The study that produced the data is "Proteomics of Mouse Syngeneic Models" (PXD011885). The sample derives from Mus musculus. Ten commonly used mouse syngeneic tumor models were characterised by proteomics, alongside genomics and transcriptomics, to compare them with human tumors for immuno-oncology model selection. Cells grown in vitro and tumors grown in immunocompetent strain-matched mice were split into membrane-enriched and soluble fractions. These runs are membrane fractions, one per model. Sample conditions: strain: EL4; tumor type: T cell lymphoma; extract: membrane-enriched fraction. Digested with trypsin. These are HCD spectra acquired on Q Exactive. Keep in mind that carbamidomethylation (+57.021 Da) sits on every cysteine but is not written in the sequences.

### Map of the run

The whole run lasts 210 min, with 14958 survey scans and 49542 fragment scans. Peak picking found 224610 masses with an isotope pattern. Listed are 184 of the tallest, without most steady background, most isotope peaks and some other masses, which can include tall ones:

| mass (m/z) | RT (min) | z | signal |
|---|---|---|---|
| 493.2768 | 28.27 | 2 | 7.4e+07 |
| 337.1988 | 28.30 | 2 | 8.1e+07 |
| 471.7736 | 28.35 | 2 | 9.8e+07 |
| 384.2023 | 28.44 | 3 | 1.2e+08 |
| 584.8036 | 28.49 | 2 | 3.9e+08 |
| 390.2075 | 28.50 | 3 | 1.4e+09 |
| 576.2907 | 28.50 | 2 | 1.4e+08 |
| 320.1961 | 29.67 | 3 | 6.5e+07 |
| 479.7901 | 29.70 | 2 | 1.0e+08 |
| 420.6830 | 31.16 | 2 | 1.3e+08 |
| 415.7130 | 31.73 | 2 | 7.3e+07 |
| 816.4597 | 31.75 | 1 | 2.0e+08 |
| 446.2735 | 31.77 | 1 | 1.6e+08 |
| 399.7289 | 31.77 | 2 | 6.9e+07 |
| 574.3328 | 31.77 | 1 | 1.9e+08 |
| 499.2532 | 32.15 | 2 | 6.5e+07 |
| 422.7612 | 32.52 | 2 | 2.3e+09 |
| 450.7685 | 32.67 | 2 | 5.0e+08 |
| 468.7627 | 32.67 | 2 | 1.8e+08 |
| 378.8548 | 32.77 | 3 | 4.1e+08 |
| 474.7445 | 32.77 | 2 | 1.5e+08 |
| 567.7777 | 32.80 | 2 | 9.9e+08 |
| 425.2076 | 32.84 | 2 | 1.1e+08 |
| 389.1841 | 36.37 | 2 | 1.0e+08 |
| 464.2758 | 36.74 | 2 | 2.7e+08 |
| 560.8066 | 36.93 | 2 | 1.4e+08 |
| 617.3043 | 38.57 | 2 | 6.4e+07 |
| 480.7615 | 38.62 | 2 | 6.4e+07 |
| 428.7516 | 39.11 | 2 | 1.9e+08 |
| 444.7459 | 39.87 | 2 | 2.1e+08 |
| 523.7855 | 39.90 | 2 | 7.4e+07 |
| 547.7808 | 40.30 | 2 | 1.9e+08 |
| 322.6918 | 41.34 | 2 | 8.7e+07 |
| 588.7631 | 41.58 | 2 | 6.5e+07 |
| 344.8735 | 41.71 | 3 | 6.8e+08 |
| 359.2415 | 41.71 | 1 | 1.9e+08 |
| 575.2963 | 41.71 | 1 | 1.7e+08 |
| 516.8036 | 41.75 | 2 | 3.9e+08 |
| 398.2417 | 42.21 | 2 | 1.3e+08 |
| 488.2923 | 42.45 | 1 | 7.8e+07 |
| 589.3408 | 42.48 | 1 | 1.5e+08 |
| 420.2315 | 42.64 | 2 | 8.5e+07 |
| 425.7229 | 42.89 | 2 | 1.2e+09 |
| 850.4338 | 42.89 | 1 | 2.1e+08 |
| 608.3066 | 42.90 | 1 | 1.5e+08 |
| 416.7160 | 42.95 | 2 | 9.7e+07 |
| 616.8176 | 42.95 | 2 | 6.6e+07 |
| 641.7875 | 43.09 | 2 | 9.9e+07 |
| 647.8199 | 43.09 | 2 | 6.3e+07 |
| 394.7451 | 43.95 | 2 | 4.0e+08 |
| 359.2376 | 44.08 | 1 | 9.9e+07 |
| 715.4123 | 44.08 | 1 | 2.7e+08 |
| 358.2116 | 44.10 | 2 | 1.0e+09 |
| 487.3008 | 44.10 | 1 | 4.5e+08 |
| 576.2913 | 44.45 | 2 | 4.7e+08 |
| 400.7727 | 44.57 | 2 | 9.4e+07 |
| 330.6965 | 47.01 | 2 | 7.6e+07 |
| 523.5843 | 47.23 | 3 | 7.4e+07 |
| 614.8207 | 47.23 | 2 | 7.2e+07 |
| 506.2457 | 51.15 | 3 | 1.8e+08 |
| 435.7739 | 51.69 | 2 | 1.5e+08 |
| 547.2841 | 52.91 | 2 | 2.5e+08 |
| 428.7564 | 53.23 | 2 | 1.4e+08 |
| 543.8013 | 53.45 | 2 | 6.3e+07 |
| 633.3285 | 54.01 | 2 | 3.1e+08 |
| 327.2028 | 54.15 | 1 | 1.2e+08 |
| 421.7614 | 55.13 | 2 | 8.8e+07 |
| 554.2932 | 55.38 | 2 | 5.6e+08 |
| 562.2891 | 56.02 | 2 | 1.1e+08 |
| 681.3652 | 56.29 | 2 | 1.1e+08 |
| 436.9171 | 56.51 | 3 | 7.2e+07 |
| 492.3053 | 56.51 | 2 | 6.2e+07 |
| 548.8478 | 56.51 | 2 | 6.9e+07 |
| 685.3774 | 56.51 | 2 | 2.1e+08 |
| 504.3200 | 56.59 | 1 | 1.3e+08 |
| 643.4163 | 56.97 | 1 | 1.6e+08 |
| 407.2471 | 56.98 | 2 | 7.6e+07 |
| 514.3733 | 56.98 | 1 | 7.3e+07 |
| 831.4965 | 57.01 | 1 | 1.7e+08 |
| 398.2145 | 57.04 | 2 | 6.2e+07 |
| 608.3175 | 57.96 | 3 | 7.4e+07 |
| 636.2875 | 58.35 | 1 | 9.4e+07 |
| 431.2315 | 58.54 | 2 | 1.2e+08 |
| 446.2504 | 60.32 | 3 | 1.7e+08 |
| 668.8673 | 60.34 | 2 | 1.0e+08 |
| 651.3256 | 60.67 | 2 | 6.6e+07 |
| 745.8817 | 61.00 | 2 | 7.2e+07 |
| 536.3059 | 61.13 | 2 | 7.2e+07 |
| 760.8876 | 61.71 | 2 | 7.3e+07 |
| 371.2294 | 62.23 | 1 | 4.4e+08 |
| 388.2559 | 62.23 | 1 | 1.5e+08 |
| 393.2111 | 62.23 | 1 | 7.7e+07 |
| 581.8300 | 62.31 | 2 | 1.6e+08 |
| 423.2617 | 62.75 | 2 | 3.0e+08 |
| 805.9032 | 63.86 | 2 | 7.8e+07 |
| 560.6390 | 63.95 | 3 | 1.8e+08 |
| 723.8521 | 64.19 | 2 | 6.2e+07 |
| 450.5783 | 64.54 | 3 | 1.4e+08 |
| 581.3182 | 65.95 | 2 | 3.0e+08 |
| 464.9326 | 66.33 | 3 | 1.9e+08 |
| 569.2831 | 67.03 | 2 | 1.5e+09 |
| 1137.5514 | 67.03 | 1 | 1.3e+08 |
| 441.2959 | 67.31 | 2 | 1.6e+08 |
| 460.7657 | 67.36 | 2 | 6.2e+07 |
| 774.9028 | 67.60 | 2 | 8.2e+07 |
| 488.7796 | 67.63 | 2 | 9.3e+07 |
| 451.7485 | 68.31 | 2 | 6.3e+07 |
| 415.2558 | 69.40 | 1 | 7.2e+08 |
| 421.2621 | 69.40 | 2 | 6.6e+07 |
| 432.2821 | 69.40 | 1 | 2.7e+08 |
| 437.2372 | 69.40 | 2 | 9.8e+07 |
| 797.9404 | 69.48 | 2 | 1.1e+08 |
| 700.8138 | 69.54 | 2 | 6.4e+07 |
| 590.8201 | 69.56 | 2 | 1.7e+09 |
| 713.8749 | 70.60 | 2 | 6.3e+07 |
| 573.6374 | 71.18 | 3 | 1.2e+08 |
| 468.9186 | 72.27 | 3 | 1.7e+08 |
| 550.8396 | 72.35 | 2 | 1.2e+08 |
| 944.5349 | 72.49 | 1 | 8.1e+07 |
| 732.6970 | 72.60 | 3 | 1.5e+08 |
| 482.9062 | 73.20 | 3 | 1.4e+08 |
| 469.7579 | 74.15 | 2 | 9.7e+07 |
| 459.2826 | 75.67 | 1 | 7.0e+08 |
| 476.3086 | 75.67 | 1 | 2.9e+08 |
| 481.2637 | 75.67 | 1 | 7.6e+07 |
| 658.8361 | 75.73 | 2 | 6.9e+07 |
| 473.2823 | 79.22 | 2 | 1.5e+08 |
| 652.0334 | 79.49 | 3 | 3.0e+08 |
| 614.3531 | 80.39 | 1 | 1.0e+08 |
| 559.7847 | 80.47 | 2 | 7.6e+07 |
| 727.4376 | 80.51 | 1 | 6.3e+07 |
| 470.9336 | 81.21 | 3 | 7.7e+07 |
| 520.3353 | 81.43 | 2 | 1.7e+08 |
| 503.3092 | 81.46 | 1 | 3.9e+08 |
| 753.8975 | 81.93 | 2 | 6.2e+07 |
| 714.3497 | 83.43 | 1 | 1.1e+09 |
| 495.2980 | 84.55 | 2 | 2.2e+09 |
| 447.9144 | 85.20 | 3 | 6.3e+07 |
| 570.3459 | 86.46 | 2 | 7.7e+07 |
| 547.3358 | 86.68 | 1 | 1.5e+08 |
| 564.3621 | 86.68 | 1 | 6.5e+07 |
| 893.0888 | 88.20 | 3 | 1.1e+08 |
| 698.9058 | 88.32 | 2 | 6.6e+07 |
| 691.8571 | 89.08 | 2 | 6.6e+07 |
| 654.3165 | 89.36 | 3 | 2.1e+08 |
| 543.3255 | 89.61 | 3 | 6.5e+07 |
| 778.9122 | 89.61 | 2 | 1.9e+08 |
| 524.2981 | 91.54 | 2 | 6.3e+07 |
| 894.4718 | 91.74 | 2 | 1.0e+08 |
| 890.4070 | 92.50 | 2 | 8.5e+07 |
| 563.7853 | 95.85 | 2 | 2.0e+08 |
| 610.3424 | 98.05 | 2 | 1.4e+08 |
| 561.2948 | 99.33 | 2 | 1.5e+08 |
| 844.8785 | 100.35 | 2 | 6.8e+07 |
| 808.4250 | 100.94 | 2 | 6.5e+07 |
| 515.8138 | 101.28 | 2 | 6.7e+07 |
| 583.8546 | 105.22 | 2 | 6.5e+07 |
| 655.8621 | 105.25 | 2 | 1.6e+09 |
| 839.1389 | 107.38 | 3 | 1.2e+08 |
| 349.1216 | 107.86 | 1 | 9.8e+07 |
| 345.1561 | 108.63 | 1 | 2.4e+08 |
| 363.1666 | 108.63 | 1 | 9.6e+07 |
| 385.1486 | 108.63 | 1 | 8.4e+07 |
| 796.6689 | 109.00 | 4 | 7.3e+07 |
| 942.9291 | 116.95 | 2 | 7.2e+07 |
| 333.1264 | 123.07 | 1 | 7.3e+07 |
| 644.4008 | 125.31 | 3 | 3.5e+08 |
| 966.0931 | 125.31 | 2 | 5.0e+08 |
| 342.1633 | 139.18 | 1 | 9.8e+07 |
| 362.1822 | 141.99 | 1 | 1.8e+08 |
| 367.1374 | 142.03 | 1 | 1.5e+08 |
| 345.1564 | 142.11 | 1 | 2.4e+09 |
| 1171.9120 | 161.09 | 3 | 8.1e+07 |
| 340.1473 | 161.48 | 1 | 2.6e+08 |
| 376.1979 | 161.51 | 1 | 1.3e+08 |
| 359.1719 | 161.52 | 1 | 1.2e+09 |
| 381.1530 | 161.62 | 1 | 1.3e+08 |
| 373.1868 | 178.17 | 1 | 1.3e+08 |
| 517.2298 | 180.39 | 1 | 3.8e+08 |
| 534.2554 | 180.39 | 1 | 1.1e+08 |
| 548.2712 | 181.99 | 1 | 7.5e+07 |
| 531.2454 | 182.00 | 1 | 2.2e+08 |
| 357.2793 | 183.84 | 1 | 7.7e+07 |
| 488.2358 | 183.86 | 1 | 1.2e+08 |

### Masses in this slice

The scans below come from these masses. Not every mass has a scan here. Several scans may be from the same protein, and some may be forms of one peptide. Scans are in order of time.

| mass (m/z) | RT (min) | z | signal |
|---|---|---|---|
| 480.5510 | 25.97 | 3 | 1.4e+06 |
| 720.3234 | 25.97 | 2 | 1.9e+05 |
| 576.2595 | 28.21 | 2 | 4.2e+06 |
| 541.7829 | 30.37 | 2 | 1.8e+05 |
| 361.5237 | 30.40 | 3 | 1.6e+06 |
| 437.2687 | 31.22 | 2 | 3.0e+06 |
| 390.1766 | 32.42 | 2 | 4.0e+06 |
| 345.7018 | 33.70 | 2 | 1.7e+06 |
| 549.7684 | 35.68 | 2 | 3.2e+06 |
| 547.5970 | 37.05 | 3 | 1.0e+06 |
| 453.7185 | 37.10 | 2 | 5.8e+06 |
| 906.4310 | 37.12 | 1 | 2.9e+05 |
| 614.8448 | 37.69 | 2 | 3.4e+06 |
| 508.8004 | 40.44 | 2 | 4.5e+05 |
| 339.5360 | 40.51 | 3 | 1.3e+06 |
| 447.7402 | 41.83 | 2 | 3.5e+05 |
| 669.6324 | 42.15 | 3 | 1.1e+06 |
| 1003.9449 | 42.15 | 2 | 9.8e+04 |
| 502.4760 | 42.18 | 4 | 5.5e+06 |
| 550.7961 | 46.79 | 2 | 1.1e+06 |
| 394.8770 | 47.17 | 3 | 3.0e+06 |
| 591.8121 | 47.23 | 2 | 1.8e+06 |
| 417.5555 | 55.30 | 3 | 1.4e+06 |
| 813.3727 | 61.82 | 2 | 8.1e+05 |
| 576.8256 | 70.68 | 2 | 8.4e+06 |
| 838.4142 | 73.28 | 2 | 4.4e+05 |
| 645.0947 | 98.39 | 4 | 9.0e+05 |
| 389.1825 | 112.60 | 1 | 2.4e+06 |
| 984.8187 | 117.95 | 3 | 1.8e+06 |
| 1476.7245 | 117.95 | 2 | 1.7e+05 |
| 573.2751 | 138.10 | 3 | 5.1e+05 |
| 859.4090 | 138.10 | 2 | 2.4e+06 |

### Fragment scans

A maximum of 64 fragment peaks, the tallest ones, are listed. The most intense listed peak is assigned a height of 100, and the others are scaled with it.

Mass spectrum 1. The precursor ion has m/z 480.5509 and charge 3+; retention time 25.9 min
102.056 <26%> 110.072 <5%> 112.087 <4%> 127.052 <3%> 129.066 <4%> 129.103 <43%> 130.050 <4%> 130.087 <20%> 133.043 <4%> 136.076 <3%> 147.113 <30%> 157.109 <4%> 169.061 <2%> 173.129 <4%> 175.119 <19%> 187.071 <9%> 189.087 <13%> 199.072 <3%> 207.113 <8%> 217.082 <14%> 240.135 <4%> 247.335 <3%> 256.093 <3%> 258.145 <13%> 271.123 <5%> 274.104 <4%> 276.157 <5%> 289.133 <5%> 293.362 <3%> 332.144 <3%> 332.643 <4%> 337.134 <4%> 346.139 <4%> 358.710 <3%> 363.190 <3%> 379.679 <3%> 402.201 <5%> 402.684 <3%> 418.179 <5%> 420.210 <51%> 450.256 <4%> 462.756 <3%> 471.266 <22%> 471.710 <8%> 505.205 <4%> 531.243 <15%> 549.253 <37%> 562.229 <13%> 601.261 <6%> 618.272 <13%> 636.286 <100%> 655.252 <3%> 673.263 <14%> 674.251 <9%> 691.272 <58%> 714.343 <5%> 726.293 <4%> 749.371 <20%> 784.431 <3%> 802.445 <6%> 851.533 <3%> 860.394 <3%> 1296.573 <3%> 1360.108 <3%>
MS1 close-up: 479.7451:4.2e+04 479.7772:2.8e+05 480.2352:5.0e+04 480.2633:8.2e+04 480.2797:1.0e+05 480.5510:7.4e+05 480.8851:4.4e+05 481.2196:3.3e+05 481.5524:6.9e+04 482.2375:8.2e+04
Peak assignments: imm. E (102.06), y1-18 (129.10), y1-17 (130.09), a1 (133.04), y1 (147.11), int(GE-18) (169.06), int(GE) (187.07), int(ES-28) (189.09), int(ES-18) (199.07), int(ES) (217.08), int(ESG-18) (256.09), y2-18 (258.15), b2-18 (271.12), int(ESG) (274.10), y2 (276.16), b2 (289.13), b6-18^2 (337.13), b6^2 (346.14), y3 (363.19), y4-18 (402.20), b7^2 (402.68), b3 (418.18), y4 (420.21), b4 (505.21), y5-18 (531.24), y5 (549.25), b5 (562.23), y6-18 (618.27), y6 (636.29), b6-18 (673.26), b6-17 (674.25), b6 (691.27), y7 (749.37), y8-18 (860.39)
Proposed sequence: CKESGELSEGSEK
ID confidence: 99%
From: Proliferation marker protein Ki-67 (Mki67, E9PVX6)

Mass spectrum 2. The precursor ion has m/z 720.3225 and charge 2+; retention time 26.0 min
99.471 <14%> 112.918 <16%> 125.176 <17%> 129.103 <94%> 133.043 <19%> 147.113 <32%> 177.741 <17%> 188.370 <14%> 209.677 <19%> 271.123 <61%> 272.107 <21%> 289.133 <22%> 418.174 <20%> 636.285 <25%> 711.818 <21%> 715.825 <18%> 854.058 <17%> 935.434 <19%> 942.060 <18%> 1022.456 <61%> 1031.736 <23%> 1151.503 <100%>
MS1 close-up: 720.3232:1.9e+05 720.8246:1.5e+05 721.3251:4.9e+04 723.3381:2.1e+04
The same neutral mass as scan 1, in a different charge state and at about the same time. The peaks in common include that scan's b2, b3, y1 and y6.
Peak assignments: y1-18 (129.10), a1 (133.04), y1 (147.11), b2-18 (271.12), b2-17 (272.11), b2 (289.13), b3 (418.17), y6 (636.29), parent-17^2 (711.82), y9 (935.43), y10 (1022.46), y11 (1151.50)
Proposed sequence: CKESGELSEGSEK
ID confidence: 90%
From: Proliferation marker protein Ki-67 (Mki67, E9PVX6)

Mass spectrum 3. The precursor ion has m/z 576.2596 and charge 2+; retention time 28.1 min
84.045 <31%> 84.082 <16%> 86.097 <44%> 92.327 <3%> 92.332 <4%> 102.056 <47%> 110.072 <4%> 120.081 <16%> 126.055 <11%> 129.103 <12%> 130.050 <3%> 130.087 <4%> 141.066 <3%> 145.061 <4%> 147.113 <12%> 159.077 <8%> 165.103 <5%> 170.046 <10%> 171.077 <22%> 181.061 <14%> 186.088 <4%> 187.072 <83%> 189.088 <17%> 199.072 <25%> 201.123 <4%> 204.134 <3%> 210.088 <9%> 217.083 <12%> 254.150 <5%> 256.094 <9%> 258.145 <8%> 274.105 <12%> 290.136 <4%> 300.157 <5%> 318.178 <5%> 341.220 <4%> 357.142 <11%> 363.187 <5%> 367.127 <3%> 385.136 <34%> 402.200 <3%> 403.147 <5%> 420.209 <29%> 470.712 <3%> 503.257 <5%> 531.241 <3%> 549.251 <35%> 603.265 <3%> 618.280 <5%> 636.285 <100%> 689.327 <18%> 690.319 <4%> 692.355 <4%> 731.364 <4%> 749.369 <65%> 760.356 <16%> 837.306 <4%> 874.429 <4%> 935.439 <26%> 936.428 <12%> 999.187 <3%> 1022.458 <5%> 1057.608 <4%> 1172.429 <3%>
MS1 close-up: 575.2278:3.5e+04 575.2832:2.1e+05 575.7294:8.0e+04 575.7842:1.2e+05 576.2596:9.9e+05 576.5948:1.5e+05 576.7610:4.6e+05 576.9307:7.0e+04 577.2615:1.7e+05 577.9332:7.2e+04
Compared with scan 2, this peptide measures about 288.13 Da lighter. The peaks in common include that scan's y1, y6, y9 and y10.
Peak assignments: imm. E-18 (84.05), imm. K-17 (84.08), imm. L/I (86.10), a1 (102.06), y1-18 (129.10), y1-17 (130.09), int(SG) (145.06), y1 (147.11), int(GE-28) (159.08), int(GE) (187.07), a2 (189.09), b2-18 (199.07), int(LS) (201.12), b2 (217.08), b3-18 (256.09), y2-18 (258.15), b3 (274.11), int(GEL) (300.16), y3 (363.19), b4-18 (385.14), y4-18 (402.20), b4 (403.15), y4 (420.21), y5-18 (531.24), y5 (549.25), b6 (603.27), y6-18 (618.28), y6 (636.29), y7-18 (731.36), y7 (749.37), y9 (935.44), y10 (1022.46)
Proposed sequence: ESGELSEGSEK
ID confidence: 99%
From: Proliferation marker protein Ki-67 (Mki67, E9PVX6)

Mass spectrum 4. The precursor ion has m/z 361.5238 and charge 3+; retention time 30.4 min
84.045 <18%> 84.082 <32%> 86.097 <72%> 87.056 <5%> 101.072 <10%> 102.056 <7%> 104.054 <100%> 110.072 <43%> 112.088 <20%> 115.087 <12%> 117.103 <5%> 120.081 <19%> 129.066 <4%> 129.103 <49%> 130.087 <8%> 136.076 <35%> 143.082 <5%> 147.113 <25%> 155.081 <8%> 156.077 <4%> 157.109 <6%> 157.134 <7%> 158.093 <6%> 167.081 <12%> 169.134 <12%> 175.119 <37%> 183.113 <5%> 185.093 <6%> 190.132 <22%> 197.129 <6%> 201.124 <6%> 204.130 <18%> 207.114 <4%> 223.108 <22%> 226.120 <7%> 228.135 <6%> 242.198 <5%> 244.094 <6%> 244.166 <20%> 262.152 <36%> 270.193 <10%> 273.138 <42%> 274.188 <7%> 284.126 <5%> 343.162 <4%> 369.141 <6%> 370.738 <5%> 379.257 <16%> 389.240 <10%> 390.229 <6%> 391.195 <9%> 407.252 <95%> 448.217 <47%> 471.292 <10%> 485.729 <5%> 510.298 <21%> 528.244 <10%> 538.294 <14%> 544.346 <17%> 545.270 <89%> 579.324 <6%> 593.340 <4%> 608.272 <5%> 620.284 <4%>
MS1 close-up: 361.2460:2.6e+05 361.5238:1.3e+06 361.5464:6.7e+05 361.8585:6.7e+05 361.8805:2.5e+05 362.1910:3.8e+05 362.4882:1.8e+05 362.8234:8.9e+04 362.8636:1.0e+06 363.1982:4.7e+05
Peak assignments: imm. E-18 (84.05), imm. L/I (86.10), imm. E (102.06), imm. M (104.05), imm. H (110.07), imm. R-17 (112.09), int(PG) (155.08), y1-18 (157.11), y1-17 (158.09), y1 (175.12), b3^2 (204.13), a2 (242.20), y2 (262.15), b2 (270.19), y5^2 (273.14), int(PGE) (284.13), a3 (379.26), b3-18 (389.24), b3-17 (390.23), y3 (391.20), b3 (407.25), y4 (448.22), a4 (510.30), y5-17 (528.24), b4 (538.29), y5 (545.27)
Proposed sequence: RIHMPGESR
ID confidence: 99%
From: Proliferation marker protein Ki-67 (Mki67, E9PVX6)

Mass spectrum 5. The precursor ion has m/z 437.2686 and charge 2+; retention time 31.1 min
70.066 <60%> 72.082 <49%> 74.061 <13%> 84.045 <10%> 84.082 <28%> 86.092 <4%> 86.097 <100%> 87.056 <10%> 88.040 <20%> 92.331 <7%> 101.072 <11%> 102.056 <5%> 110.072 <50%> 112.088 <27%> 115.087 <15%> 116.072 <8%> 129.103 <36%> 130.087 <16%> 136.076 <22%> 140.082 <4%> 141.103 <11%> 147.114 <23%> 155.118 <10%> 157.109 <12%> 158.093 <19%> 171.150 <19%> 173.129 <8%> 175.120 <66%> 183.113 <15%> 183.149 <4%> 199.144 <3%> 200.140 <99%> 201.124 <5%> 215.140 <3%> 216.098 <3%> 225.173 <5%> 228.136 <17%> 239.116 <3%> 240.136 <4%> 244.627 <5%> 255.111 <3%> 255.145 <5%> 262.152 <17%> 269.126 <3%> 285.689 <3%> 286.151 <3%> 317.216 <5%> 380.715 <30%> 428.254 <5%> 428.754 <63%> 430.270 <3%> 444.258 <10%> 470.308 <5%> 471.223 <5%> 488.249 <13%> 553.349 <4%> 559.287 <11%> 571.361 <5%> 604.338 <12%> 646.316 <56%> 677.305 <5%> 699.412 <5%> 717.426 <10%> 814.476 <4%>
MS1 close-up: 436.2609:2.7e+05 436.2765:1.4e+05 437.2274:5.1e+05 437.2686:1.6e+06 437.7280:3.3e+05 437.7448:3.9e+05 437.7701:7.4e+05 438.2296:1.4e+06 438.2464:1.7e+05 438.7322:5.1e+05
Peak assignments: imm. T (74.06), imm. Q-17 (84.05), imm. L/I (86.10), imm. Q (101.07), imm. R-17 (112.09), y1-18 (157.11), y1-17 (158.09), y1 (175.12), y2-17 (286.15), parent-18^2 (428.25), parent-17^2 (428.75), b4 (470.31), b5-18 (553.35), b5 (571.36), y5 (604.34), b6 (699.41), y6 (717.43)
Proposed sequence: RLSLTQR
ID confidence: 99%
From: Proliferation marker protein Ki-67 (Mki67, E9PVX6)

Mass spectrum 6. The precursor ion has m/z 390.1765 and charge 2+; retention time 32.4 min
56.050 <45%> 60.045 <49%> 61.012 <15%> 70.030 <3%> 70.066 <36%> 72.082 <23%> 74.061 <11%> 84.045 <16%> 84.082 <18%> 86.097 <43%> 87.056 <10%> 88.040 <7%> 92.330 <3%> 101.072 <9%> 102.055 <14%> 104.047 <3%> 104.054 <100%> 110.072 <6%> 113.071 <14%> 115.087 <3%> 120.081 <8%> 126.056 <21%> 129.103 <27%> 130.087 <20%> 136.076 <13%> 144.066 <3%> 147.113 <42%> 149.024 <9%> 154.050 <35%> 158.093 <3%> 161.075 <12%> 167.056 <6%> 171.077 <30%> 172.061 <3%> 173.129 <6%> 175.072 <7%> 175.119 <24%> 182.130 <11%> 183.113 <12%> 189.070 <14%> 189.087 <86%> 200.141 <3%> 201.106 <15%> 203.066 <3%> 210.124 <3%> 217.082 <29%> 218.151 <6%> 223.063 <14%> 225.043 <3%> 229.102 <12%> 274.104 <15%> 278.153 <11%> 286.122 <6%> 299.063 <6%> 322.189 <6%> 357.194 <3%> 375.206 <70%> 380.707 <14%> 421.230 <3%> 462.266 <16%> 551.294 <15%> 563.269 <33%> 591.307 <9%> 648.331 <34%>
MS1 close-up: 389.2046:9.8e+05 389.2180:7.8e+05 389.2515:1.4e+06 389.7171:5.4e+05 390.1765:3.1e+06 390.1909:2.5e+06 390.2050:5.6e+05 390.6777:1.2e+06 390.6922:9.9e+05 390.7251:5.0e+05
Peak assignments: a1 (60.05), imm. P (70.07), imm. E-18 (84.05), imm. K-17 (84.08), imm. E (102.06), imm. M (104.05), y1-18 (129.10), y1-17 (130.09), y1 (147.11), int(GM-28) (161.08), int(GM) (189.07), a2 (189.09), int(MP-28) (201.11), b2 (217.08), int(MP) (229.10), b3 (274.10), y2 (278.15), int(GMP) (286.12), y3-18 (357.19), y3 (375.21), y5 (563.27)
Proposed sequence: SEGMPMK
ID confidence: 98%
From: Proliferation marker protein Ki-67 (Mki67, E9PVX6)

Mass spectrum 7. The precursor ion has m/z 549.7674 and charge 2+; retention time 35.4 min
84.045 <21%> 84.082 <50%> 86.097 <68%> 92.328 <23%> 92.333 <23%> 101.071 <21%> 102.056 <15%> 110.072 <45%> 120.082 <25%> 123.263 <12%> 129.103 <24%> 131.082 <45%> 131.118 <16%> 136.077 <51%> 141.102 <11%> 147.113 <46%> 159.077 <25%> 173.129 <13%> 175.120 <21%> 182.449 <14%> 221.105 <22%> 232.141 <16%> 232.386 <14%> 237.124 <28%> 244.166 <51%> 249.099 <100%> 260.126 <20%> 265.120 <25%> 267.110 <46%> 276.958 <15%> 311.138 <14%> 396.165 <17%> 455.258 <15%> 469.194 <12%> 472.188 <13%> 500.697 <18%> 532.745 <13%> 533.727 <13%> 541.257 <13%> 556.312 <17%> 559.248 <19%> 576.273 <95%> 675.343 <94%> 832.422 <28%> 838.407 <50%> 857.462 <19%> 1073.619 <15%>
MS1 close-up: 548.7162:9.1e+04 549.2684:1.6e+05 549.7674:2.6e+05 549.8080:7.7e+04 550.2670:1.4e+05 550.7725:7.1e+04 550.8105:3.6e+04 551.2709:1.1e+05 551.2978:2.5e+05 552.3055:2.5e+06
Peak assignments: imm. E-18 (84.05), imm. K-17 (84.08), a1 (102.06), imm. H (110.07), imm. F (120.08), y1-18 (129.10), y1 (147.11), y2 (244.17), b2-18 (249.10), b2 (267.11), b3-18 (396.17), y4 (455.26), parent-17^2 (541.26), y5 (556.31), y7 (832.42)
Proposed sequence: EHFETPNPK
ID confidence: 99%
From: Proliferation marker protein Ki-67 (Mki67, E9PVX6)
Looks chimeric with: SATYVNTEGR (2+, m/z 549.27): b2 (159.08), y1 (175.12), y2 (232.14), b3 (260.13), y5 (576.27), y6 (675.34), y7 (838.41)

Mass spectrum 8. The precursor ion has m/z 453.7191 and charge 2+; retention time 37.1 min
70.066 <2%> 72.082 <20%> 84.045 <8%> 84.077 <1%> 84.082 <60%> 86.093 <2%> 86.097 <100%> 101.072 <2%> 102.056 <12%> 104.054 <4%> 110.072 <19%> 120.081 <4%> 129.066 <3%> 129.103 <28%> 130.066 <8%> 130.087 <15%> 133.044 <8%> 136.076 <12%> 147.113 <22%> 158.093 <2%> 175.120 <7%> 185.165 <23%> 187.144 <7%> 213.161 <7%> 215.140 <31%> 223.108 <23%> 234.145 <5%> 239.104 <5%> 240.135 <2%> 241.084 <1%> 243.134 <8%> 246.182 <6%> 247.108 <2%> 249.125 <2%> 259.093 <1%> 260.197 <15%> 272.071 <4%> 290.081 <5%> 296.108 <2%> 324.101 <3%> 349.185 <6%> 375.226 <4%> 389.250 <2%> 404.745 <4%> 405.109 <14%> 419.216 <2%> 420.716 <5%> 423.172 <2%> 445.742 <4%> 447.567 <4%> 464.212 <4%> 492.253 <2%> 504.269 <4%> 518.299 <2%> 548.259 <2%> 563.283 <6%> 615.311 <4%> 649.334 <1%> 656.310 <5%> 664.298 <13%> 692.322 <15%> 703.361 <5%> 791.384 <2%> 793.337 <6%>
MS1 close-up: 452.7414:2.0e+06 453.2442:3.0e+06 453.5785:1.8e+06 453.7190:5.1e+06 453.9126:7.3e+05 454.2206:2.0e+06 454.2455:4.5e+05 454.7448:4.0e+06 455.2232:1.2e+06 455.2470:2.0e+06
Peak assignments: imm. E-18 (84.05), imm. K-17 (84.08), imm. L/I (86.10), imm. E (102.06), y1-18 (129.10), y1-17 (130.09), imm. C(cam) (133.04), y1 (147.11), a2 (215.14), b2 (243.13), y2 (260.20), y3 (375.23), int(CED) (405.11), y4 (504.27), y5 (664.30), y6 (793.34)
Proposed sequence: LECEDIK
ID confidence: 99%
From: Proliferation marker protein Ki-67 (Mki67, E9PVX6)

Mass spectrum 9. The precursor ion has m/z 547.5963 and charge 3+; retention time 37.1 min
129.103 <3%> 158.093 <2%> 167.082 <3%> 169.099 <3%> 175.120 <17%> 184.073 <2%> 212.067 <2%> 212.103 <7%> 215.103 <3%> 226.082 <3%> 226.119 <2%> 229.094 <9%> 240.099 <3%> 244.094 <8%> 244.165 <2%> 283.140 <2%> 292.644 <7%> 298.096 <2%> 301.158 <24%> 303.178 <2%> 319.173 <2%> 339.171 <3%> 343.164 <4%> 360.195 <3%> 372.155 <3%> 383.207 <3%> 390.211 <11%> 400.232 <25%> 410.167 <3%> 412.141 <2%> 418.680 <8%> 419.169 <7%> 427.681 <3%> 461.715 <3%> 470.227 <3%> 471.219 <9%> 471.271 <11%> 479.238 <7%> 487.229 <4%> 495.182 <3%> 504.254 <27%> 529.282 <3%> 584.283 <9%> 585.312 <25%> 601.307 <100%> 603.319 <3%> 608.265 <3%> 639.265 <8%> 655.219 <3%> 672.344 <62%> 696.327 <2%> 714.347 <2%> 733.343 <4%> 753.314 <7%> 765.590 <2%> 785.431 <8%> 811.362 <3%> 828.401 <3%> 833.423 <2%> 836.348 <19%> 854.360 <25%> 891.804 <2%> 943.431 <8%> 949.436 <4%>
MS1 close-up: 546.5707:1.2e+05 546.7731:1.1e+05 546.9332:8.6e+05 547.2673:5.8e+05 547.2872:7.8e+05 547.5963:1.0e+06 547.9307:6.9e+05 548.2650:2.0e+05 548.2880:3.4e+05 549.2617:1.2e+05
Peak assignments: y1-17 (158.09), y1 (175.12), b2 (215.10), int(NAP) (283.14), y2 (303.18), b3 (343.16), int(DQQ) (372.16), y3-17 (383.21), y3 (400.23), b4 (471.22), y4 (471.27), y5 (585.31), y6 (714.35), y7-17 (811.36), y7 (828.40), y8 (943.43)
Proposed sequence: VDQQVQDNENAPQR
ID confidence: 99%
From: Proliferation marker protein Ki-67 (Mki67, E9PVX6)

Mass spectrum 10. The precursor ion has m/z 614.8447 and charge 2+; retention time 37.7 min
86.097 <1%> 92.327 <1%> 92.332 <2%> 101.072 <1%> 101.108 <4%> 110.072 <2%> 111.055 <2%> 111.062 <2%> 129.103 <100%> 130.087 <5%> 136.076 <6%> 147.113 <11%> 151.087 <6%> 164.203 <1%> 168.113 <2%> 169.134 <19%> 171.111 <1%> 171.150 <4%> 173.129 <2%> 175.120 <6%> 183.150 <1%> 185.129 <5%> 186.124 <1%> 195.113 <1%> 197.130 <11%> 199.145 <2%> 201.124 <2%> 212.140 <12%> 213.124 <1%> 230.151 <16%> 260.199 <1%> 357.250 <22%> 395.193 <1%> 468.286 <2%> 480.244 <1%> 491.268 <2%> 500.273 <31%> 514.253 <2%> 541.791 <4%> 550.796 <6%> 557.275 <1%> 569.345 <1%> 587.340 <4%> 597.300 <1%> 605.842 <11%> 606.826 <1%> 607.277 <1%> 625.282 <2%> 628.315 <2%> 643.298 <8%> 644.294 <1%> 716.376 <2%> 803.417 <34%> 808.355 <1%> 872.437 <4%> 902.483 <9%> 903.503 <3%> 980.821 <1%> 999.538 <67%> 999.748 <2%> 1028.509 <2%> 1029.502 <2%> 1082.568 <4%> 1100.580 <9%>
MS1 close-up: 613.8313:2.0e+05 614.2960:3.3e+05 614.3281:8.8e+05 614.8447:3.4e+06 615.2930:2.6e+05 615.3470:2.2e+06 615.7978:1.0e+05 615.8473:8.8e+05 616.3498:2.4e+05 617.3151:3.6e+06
Peak assignments: imm. L/I (86.10), a1 (101.11), y1-18 (129.10), y1-17 (130.09), y1 (147.11), int(PV-28) (169.13), int(PV) (197.13), b2-18 (212.14), b2-17 (213.12), b2 (230.15), y2 (260.20), y3 (357.25), y4-18 (468.29), y9-18^2 (491.27), y9^2 (500.27), int(PVSET) (514.25), b10^2 (541.79), y10^2 (550.80), y5 (587.34), parent-18^2 (605.84), int(PVSETE) (643.30), y6 (716.38), y7 (803.42), b8 (872.44), y8 (902.48), y9 (999.54), b10 (1082.57), y10 (1100.58)
Proposed sequence: KTPVSETEPLK
ID confidence: 99%
From: Proliferation marker protein Ki-67 (Mki67, E9PVX6)

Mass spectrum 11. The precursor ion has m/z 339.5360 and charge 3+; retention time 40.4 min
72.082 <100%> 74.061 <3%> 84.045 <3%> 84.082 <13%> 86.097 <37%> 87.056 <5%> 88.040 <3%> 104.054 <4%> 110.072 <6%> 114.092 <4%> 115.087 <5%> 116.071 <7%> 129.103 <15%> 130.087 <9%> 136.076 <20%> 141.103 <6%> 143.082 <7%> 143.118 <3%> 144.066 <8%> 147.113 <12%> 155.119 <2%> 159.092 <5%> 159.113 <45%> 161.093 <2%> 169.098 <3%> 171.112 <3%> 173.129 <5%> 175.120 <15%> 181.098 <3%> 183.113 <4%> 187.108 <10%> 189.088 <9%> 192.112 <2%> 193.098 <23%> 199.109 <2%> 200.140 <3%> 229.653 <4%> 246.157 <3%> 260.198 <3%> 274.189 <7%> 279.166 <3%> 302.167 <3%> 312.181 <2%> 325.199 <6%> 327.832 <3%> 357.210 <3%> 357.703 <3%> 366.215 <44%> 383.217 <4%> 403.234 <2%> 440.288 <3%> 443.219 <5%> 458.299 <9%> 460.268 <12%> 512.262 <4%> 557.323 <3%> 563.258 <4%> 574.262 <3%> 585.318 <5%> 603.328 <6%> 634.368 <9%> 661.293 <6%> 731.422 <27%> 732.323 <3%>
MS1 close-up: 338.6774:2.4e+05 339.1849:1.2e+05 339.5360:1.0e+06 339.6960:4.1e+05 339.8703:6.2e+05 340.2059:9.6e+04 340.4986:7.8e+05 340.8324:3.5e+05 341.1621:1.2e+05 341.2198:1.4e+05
Peak assignments: imm. V (72.08), y1^2 (74.06), imm. K-17 (84.08), y1-18 (129.10), y1-17 (130.09), imm. Y (136.08), y1 (147.11), a2 (159.11), b2-18 (169.10), b2 (187.11), int(PAR) (325.20), y6-17^2 (357.70), y6^2 (366.22), int(PARPY) (585.32), y5 (634.37), y6 (731.42)
Proposed sequence: VSVPARPYK
ID confidence: 99%
From: Proliferation marker protein Ki-67 (Mki67, E9PVX6)

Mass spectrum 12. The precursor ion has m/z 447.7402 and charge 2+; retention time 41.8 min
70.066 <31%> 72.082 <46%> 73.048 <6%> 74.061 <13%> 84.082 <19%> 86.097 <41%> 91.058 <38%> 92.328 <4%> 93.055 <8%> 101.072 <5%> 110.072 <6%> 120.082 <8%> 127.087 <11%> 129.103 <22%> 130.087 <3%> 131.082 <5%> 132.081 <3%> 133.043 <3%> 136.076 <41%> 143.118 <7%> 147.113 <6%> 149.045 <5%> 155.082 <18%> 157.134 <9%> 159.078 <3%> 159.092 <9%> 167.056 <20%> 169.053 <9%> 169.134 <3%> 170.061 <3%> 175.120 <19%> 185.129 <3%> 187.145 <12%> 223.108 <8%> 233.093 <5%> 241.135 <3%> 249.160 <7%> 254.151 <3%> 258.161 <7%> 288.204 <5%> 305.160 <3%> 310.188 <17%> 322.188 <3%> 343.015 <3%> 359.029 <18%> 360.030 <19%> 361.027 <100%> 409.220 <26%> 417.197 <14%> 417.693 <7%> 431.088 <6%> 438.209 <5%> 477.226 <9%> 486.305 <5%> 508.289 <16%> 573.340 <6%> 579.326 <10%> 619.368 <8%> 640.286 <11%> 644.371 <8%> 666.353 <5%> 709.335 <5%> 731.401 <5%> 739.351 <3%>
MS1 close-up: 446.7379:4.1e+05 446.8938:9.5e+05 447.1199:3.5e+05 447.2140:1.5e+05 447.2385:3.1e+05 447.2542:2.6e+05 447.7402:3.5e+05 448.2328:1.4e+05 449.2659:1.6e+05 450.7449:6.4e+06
Peak assignments: imm. P (70.07), imm. T (74.06), imm. L/I (86.10), imm. Y (136.08), y1 (175.12), a2 (223.11), b2-18 (233.09), y2 (288.20), y4 (486.31), y5 (573.34), y6 (644.37), y7 (731.40)
Proposed sequence: YSASPTLR
ID confidence: 99%
From: Proliferation marker protein Ki-67 (Mki67, E9PVX6)

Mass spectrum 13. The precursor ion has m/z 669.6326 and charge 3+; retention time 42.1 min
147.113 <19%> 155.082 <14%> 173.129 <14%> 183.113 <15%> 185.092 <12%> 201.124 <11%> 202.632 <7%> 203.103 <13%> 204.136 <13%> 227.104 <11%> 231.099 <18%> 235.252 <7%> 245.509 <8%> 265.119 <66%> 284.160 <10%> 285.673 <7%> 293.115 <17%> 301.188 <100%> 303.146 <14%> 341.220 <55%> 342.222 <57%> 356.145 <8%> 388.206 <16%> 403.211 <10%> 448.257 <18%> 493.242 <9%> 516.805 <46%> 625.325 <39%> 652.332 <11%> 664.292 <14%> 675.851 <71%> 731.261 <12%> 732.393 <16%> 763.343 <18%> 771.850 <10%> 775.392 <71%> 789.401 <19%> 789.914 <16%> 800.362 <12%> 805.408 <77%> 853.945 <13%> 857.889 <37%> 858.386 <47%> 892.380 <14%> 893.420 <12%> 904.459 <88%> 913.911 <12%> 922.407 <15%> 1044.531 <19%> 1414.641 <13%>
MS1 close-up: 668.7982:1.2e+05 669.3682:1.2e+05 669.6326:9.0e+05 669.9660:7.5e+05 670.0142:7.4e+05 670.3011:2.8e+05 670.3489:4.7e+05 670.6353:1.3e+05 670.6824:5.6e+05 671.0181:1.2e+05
Peak assignments: y1 (147.11), y2 (204.14), a2 (265.12), y3-17 (284.16), b2 (293.12), y3 (301.19), y7^2 (388.21), y4 (448.26), y14-17^2 (763.34), y14^2 (771.85), y7 (775.39), y15^2 (800.36), y16^2 (857.89), y16^2 M+1 (858.39), y17-17^2 (913.91), y17^2 (922.41)
Proposed sequence: YEDGNHEDGSKPTEFPGK
ID confidence: 99%
From: Proliferation marker protein Ki-67 (Mki67, E9PVX6)

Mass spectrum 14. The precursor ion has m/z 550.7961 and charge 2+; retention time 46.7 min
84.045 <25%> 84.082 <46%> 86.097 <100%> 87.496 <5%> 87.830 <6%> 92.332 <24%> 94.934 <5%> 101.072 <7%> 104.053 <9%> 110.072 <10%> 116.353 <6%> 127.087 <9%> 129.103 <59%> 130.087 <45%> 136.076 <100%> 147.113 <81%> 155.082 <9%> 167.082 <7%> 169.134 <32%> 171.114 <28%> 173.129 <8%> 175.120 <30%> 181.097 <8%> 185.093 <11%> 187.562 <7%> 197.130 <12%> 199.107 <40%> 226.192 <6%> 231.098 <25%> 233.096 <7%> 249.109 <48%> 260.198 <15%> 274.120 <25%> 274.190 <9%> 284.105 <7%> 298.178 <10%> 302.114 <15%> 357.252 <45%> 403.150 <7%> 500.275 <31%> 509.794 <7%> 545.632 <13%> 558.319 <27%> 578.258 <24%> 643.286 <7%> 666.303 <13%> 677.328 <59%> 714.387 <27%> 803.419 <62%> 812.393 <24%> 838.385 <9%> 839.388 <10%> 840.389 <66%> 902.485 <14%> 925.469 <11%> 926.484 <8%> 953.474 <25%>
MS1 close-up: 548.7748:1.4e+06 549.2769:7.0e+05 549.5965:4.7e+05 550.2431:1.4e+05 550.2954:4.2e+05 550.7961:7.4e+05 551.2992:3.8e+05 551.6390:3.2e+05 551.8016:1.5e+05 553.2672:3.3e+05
Relative to scan 10, the neutral mass is about 128.10 Da lighter. The peaks in common include that scan's y1, y2, y3, y7, y8 and y9^2.
Peak assignments: imm. E-18 (84.05), imm. K-17 (84.08), imm. L/I (86.10), y1-18 (129.10), y1-17 (130.09), y1 (147.11), a2 (171.11), b2-18 (181.10), b2 (199.11), y2 (260.20), b3 (298.18), y3 (357.25), y9^2 (500.28), y7 (803.42), y8 (902.49)
Proposed sequence: TPVSETEPLK
ID confidence: 99%
From: Proliferation marker protein Ki-67 (Mki67, E9PVX6)

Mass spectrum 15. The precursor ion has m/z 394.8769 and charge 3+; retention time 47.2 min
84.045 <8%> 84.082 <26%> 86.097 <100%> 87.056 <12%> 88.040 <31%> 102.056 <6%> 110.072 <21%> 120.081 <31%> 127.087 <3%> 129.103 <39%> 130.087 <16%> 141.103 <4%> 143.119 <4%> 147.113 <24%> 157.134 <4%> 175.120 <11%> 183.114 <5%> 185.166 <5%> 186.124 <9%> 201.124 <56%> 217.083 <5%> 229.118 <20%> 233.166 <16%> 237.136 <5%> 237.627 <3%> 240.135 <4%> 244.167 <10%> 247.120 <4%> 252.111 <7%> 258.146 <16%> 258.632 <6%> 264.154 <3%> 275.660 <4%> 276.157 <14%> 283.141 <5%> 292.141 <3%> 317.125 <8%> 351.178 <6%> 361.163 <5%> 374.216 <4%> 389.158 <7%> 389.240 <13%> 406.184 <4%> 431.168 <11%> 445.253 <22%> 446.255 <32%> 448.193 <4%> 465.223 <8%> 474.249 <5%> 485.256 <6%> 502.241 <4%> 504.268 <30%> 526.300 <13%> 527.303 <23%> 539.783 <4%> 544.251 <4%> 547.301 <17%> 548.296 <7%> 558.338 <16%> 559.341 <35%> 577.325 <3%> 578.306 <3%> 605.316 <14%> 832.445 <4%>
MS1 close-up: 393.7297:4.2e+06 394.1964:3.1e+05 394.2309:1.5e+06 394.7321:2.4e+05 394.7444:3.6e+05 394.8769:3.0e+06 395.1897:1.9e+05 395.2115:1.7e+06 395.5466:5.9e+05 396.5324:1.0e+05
Peak assignments: imm. E-18 (84.05), imm. K-17 (84.08), imm. L/I (86.10), a1 (87.06), imm. D (88.04), imm. E (102.06), imm. H (110.07), y1-18 (129.10), y1-17 (130.09), y1 (147.11), a2 (186.12), y2-18 (258.15), y2 (276.16), b3 (351.18), y3 (389.24), b4-17 (448.19), b4 (465.22), y8^2 (485.26), y4 (504.27), b5 (578.31), y5 (605.32), y7 (832.45)
Proposed sequence: NVHNITDLEK
ID confidence: 99%
From: Proliferation marker protein Ki-67 (Mki67, E9PVX6)

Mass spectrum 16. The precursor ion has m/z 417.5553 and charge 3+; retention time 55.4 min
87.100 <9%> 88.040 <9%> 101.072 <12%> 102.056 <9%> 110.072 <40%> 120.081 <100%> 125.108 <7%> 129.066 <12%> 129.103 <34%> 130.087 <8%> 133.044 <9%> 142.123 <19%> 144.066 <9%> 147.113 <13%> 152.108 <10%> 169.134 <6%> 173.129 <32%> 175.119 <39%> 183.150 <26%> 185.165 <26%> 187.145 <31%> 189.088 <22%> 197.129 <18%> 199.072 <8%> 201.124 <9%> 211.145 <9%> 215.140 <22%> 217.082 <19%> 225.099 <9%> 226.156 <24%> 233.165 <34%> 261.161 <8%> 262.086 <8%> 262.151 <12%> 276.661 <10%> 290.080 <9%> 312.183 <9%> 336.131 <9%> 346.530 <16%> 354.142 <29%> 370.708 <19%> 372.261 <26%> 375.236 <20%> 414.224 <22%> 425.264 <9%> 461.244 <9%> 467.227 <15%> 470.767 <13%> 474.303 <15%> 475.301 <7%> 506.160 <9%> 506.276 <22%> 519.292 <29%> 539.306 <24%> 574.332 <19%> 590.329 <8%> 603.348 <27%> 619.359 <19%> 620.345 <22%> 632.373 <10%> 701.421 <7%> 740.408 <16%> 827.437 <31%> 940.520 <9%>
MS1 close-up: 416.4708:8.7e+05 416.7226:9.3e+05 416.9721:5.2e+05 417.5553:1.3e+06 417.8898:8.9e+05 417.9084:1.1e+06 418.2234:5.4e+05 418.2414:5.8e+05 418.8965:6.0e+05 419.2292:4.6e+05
Peak assignments: imm. D (88.04), imm. E (102.06), imm. F (120.08), y1-18 (129.10), y1-17 (130.09), imm. C(cam) (133.04), y1 (147.11), a2 (233.17), b2 (261.16), y3 (372.26), y6 (701.42)
Proposed sequence: FLCETDIPKK
ID confidence: 90%
From: Proliferation marker protein Ki-67 (Mki67, E9PVX6)
Looks chimeric with: SEHLIQTDTVNLHR (4+, m/z 416.47): y1 (175.12), b2 (217.08), b3 (354.14), y3 (425.26), b4 (467.23), y4 (539.31)

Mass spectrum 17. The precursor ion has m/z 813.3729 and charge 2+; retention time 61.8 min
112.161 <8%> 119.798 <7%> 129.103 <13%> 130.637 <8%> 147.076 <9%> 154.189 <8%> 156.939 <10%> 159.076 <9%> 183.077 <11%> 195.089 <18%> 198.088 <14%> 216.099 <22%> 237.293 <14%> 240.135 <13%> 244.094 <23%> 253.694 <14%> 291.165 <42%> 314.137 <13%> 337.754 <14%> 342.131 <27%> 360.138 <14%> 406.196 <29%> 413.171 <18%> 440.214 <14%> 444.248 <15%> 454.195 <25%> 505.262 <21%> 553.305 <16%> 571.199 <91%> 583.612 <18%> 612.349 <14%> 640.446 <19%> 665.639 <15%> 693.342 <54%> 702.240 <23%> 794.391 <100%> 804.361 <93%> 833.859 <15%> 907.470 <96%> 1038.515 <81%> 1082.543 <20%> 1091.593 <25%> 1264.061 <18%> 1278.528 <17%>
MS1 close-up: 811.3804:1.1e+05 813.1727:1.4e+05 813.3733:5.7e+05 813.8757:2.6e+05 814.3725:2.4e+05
Peak assignments: y1-18 (129.10), b2-18 (198.09), b2 (216.10), int(EN) (244.09), y3 (291.17), y4 (406.20), y5 (505.26), b5-17 (571.20), y7 (693.34), b6-17 (702.24), y8 (794.39), parent-18^2 (804.36), y9 (907.47), y10 (1038.52)
Proposed sequence: QSENEMLTSTVN[Deamidated]GSK
ID confidence: 99%
From: Proliferation marker protein Ki-67 (Mki67, E9PVX6)

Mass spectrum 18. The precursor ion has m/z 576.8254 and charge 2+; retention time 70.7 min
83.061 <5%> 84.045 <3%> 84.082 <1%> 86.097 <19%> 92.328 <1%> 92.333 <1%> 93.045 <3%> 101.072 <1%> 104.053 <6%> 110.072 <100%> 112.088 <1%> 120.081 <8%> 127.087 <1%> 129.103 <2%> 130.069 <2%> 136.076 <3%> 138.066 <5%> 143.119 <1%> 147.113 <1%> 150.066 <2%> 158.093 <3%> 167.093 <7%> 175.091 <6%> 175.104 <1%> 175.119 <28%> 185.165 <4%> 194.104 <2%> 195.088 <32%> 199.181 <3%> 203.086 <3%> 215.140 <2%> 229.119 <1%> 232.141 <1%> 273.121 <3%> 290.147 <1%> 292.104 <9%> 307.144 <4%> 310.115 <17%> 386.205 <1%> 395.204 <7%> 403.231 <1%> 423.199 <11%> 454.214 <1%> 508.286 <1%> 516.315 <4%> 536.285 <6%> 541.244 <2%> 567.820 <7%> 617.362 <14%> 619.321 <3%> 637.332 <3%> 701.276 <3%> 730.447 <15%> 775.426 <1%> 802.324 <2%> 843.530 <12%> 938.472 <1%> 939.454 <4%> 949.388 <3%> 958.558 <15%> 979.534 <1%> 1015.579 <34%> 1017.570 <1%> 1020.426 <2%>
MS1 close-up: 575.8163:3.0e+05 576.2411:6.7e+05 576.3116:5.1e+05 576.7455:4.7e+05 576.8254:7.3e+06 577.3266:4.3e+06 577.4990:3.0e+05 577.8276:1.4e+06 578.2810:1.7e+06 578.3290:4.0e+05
Peak assignments: imm. L/I (86.10), imm. H (110.07), imm. R-17 (112.09), y1-17 (158.09), a2 (167.09), y1 (175.12), b2 (195.09), int(IT) (215.14), int(DI) (229.12), y2-17 (273.12), y2 (290.15), b3-18 (292.10), b3 (310.12), y3-17 (386.21), a4 (395.20), y3 (403.23), b4 (423.20), a5 (508.29), y4 (516.32), b5 (536.29), parent-18^2 (567.82), y5 (617.36), b6-18 (619.32), b6 (637.33), y6 (730.45), y7 (843.53), y8 (958.56), y9 (1015.58)
Proposed sequence: HGDIITIIDR
ID confidence: 99%
From: Proliferation marker protein Ki-67 (Mki67, E9PVX6)

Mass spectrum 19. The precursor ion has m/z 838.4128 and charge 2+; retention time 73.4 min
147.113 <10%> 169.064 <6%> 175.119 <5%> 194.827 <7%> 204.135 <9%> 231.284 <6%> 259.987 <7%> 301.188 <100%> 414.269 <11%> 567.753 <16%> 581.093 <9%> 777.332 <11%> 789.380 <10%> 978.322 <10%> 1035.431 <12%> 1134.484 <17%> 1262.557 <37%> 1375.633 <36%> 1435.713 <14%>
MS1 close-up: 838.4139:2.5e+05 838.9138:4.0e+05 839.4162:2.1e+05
Peak assignments: y1 (147.11), y2 (204.14), y3 (301.19), b13 (1375.63)
Proposed sequence: YSSAIAIHWSSGDPGK
ID confidence: 60%
From: Protein sidekick-2 (Sdk2, Q6V4S5), if the peptide is right

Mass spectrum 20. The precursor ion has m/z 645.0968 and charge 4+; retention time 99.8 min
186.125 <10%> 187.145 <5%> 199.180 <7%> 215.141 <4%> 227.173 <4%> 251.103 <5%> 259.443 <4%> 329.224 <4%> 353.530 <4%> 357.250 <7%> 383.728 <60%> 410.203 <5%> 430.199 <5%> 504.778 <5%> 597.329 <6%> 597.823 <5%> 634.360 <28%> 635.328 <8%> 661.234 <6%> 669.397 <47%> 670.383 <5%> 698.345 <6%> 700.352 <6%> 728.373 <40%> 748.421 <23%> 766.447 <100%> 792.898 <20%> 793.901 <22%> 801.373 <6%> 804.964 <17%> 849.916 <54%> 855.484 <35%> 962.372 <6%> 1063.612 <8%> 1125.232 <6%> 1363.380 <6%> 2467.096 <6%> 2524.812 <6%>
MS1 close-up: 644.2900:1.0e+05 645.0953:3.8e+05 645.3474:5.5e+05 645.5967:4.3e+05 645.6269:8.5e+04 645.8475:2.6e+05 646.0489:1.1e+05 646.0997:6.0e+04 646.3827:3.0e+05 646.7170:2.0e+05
Peak assignments: y3 (357.25), y7^2 (383.73), int(PPNT) (410.20), b11^2 (597.33), y6 (669.40), b13^2 (728.37), y7 (766.45), b14^2 (792.90), b15^2 (849.92)
Proposed sequence: VSFGGHLRPELFDENLPPNTPLK
ID confidence: 90%
From: Proliferation marker protein Ki-67 (Mki67, E9PVX6)

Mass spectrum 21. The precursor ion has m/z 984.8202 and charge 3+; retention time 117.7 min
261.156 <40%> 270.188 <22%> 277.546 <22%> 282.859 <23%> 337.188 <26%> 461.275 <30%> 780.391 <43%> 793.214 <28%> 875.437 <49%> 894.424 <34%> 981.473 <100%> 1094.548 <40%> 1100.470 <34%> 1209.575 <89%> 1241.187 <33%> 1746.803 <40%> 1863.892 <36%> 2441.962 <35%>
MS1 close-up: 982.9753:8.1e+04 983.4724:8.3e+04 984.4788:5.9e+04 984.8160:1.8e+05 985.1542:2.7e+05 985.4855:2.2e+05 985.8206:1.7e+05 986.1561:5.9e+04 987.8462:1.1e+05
Peak assignments: y2 (261.16), y4 (461.28), y7 (780.39), y17^2 (875.44), y8 (894.42), y9 (981.47), y10 (1094.55), y11 (1209.58)
Proposed sequence: LATAAEQTCSGLPGLSSVDISNFGDSINK
ID confidence: 90%
From: Proliferation marker protein Ki-67 (Mki67, E9PVX6)

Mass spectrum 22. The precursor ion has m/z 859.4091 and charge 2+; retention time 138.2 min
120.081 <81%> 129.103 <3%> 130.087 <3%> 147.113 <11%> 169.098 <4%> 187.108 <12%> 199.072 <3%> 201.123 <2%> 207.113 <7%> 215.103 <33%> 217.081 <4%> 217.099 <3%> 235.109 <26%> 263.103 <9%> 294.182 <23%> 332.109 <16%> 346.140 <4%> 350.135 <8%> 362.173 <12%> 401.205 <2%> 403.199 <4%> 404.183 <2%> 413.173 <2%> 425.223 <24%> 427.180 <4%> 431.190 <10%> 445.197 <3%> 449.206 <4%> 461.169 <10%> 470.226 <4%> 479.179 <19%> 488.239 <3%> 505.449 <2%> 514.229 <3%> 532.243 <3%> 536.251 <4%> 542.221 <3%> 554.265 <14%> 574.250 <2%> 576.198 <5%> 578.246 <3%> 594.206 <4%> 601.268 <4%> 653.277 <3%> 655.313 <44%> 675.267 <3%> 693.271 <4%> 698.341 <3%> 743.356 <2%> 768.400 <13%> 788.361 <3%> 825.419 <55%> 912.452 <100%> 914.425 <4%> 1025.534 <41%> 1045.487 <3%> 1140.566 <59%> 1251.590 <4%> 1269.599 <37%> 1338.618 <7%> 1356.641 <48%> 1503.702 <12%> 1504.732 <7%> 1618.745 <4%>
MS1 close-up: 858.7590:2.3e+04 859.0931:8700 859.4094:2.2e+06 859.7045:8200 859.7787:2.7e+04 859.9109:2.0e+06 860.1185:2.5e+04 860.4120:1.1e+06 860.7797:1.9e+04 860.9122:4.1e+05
Peak assignments: imm. F (120.08), y1-18 (129.10), y1-17 (130.09), y1 (147.11), a2 (187.11), int(SE-18) (199.07), int(LS) (201.12), int(FS-28) (207.11), b2 (215.10), int(SE) (217.08), int(FS-18) (217.10), int(FS) (235.11), int(DF) (263.10), y2 (294.18), int(SED) (332.11), int(DFS) (350.14), b3 (362.17), int(GLTE) (401.21), y3 (425.22), b4-18 (431.19), int(SEDL) (445.20), b4 (449.21), int(DFSE) (479.18), y4-18 (536.25), y4 (554.27), b5 (578.25), y5 (655.31), b6-18 (675.27), b6 (693.27), y13-18^2 (743.36), y6 (768.40), y7 (825.42), y8 (912.45), y9 (1025.53), b10-18 (1045.49), y10 (1140.57), y11-18 (1251.59), y11 (1269.60), y12-18 (1338.62), y12 (1356.64), y13 (1503.70), y14 (1618.75)
Proposed sequence: VDFSEDLSGLTEMFK
ID confidence: 99%
From: Proliferation marker protein Ki-67 (Mki67, E9PVX6)

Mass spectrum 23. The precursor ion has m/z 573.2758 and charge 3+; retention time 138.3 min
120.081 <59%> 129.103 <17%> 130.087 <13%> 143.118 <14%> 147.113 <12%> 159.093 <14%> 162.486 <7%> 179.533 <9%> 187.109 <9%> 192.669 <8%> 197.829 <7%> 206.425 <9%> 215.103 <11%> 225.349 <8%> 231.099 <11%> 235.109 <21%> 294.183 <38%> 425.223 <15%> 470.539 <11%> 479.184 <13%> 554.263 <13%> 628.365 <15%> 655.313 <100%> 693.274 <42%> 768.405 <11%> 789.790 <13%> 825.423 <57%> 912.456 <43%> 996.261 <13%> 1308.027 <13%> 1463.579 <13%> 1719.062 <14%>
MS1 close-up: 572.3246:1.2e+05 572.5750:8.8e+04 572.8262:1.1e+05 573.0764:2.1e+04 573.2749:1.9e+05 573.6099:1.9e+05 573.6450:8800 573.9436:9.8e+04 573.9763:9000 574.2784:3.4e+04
Same neutral mass as scan 22, at another charge and at about the same time. The peaks in common include scan 22's y1, y2, y3, y4, y5, y6, y7 and y8.
Peak assignments: imm. F (120.08), y1-18 (129.10), y1-17 (130.09), y1 (147.11), a2 (187.11), b2 (215.10), int(TE) (231.10), int(FS) (235.11), y2 (294.18), y3 (425.22), y4 (554.26), y5 (655.31), b6 (693.27), y6 (768.41), y7 (825.42), y8 (912.46)
Proposed sequence: VDFSEDLSGLTEMFK
ID confidence: 99%
From: Proliferation marker protein Ki-67 (Mki67, E9PVX6)

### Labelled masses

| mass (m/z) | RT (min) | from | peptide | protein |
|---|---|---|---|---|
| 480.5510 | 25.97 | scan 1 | CKESGELSEGSEK | Mki67 |
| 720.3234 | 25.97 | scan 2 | CKESGELSEGSEK | Mki67 |
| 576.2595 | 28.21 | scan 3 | ESGELSEGSEK | Mki67 |
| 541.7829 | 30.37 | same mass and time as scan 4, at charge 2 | RIHMPGESR | Mki67 |
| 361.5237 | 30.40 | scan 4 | RIHMPGESR | Mki67 |
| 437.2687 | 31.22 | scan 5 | RLSLTQR | Mki67 |
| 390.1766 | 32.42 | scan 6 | SEGMPMK | Mki67 |
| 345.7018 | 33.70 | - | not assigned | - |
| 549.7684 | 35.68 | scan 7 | EHFETPNPK | Mki67 |
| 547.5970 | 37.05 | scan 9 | VDQQVQDNENAPQR | Mki67 |
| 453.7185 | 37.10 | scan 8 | LECEDIK | Mki67 |
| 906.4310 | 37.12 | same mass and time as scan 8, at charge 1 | LECEDIK | Mki67 |
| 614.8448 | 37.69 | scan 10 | KTPVSETEPLK | Mki67 |
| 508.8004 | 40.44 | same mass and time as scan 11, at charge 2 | VSVPARPYK | Mki67 |
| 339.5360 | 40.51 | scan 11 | VSVPARPYK | Mki67 |
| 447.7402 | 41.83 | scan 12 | YSASPTLR | Mki67 |
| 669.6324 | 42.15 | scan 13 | YEDGNHEDGSKPTEFPGK | Mki67 |
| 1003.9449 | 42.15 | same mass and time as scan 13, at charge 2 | YEDGNHEDGSKPTEFPGK | Mki67 |
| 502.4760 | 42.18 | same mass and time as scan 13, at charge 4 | YEDGNHEDGSKPTEFPGK | Mki67 |
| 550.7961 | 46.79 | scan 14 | TPVSETEPLK | Mki67 |
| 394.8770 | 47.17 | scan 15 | NVHNITDLEK | Mki67 |
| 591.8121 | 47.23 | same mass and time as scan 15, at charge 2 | NVHNITDLEK | Mki67 |
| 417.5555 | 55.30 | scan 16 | FLCETDIPKK | Mki67 |
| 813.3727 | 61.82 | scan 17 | QSENEMLTSTVN[Deamidated]GSK | Mki67 |
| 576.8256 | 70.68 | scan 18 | HGDIITIIDR | Mki67 |
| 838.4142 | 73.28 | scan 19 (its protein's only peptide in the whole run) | YSSAIAIHWSSGDPGK (uncertain) | Sdk2, if the peptide is right (rests on one peptide) |
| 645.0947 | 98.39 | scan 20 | VSFGGHLRPELFDENLPPNTPLK | Mki67 |
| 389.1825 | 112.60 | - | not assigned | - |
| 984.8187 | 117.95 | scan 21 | LATAAEQTCSGLPGLSSVDISNFGDSINK | Mki67 |
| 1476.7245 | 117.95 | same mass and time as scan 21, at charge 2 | LATAAEQTCSGLPGLSSVDISNFGDSINK | Mki67 |
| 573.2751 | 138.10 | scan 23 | VDFSEDLSGLTEMFK | Mki67 |
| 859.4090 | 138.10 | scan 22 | VDFSEDLSGLTEMFK | Mki67 |

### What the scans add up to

- Scans 1, 2, 3, 4, 5, 6, 7, 8, 9, 10, 11, 12, 13, 14, 15, 16, 17, 18, 20, 21, 22 and 23: 20 peptides of Proliferation marker protein Ki-67 (Mki67, E9PVX6). These scans cover residues 84-93, 97-114, 402-408, 427-462, 466-488, 547-556, 667-675, 686-700, 764-771, 786-806, 854-880, 977-985, 1035-1043, 1051-1057 and 1061-1075 of its 3177 residues.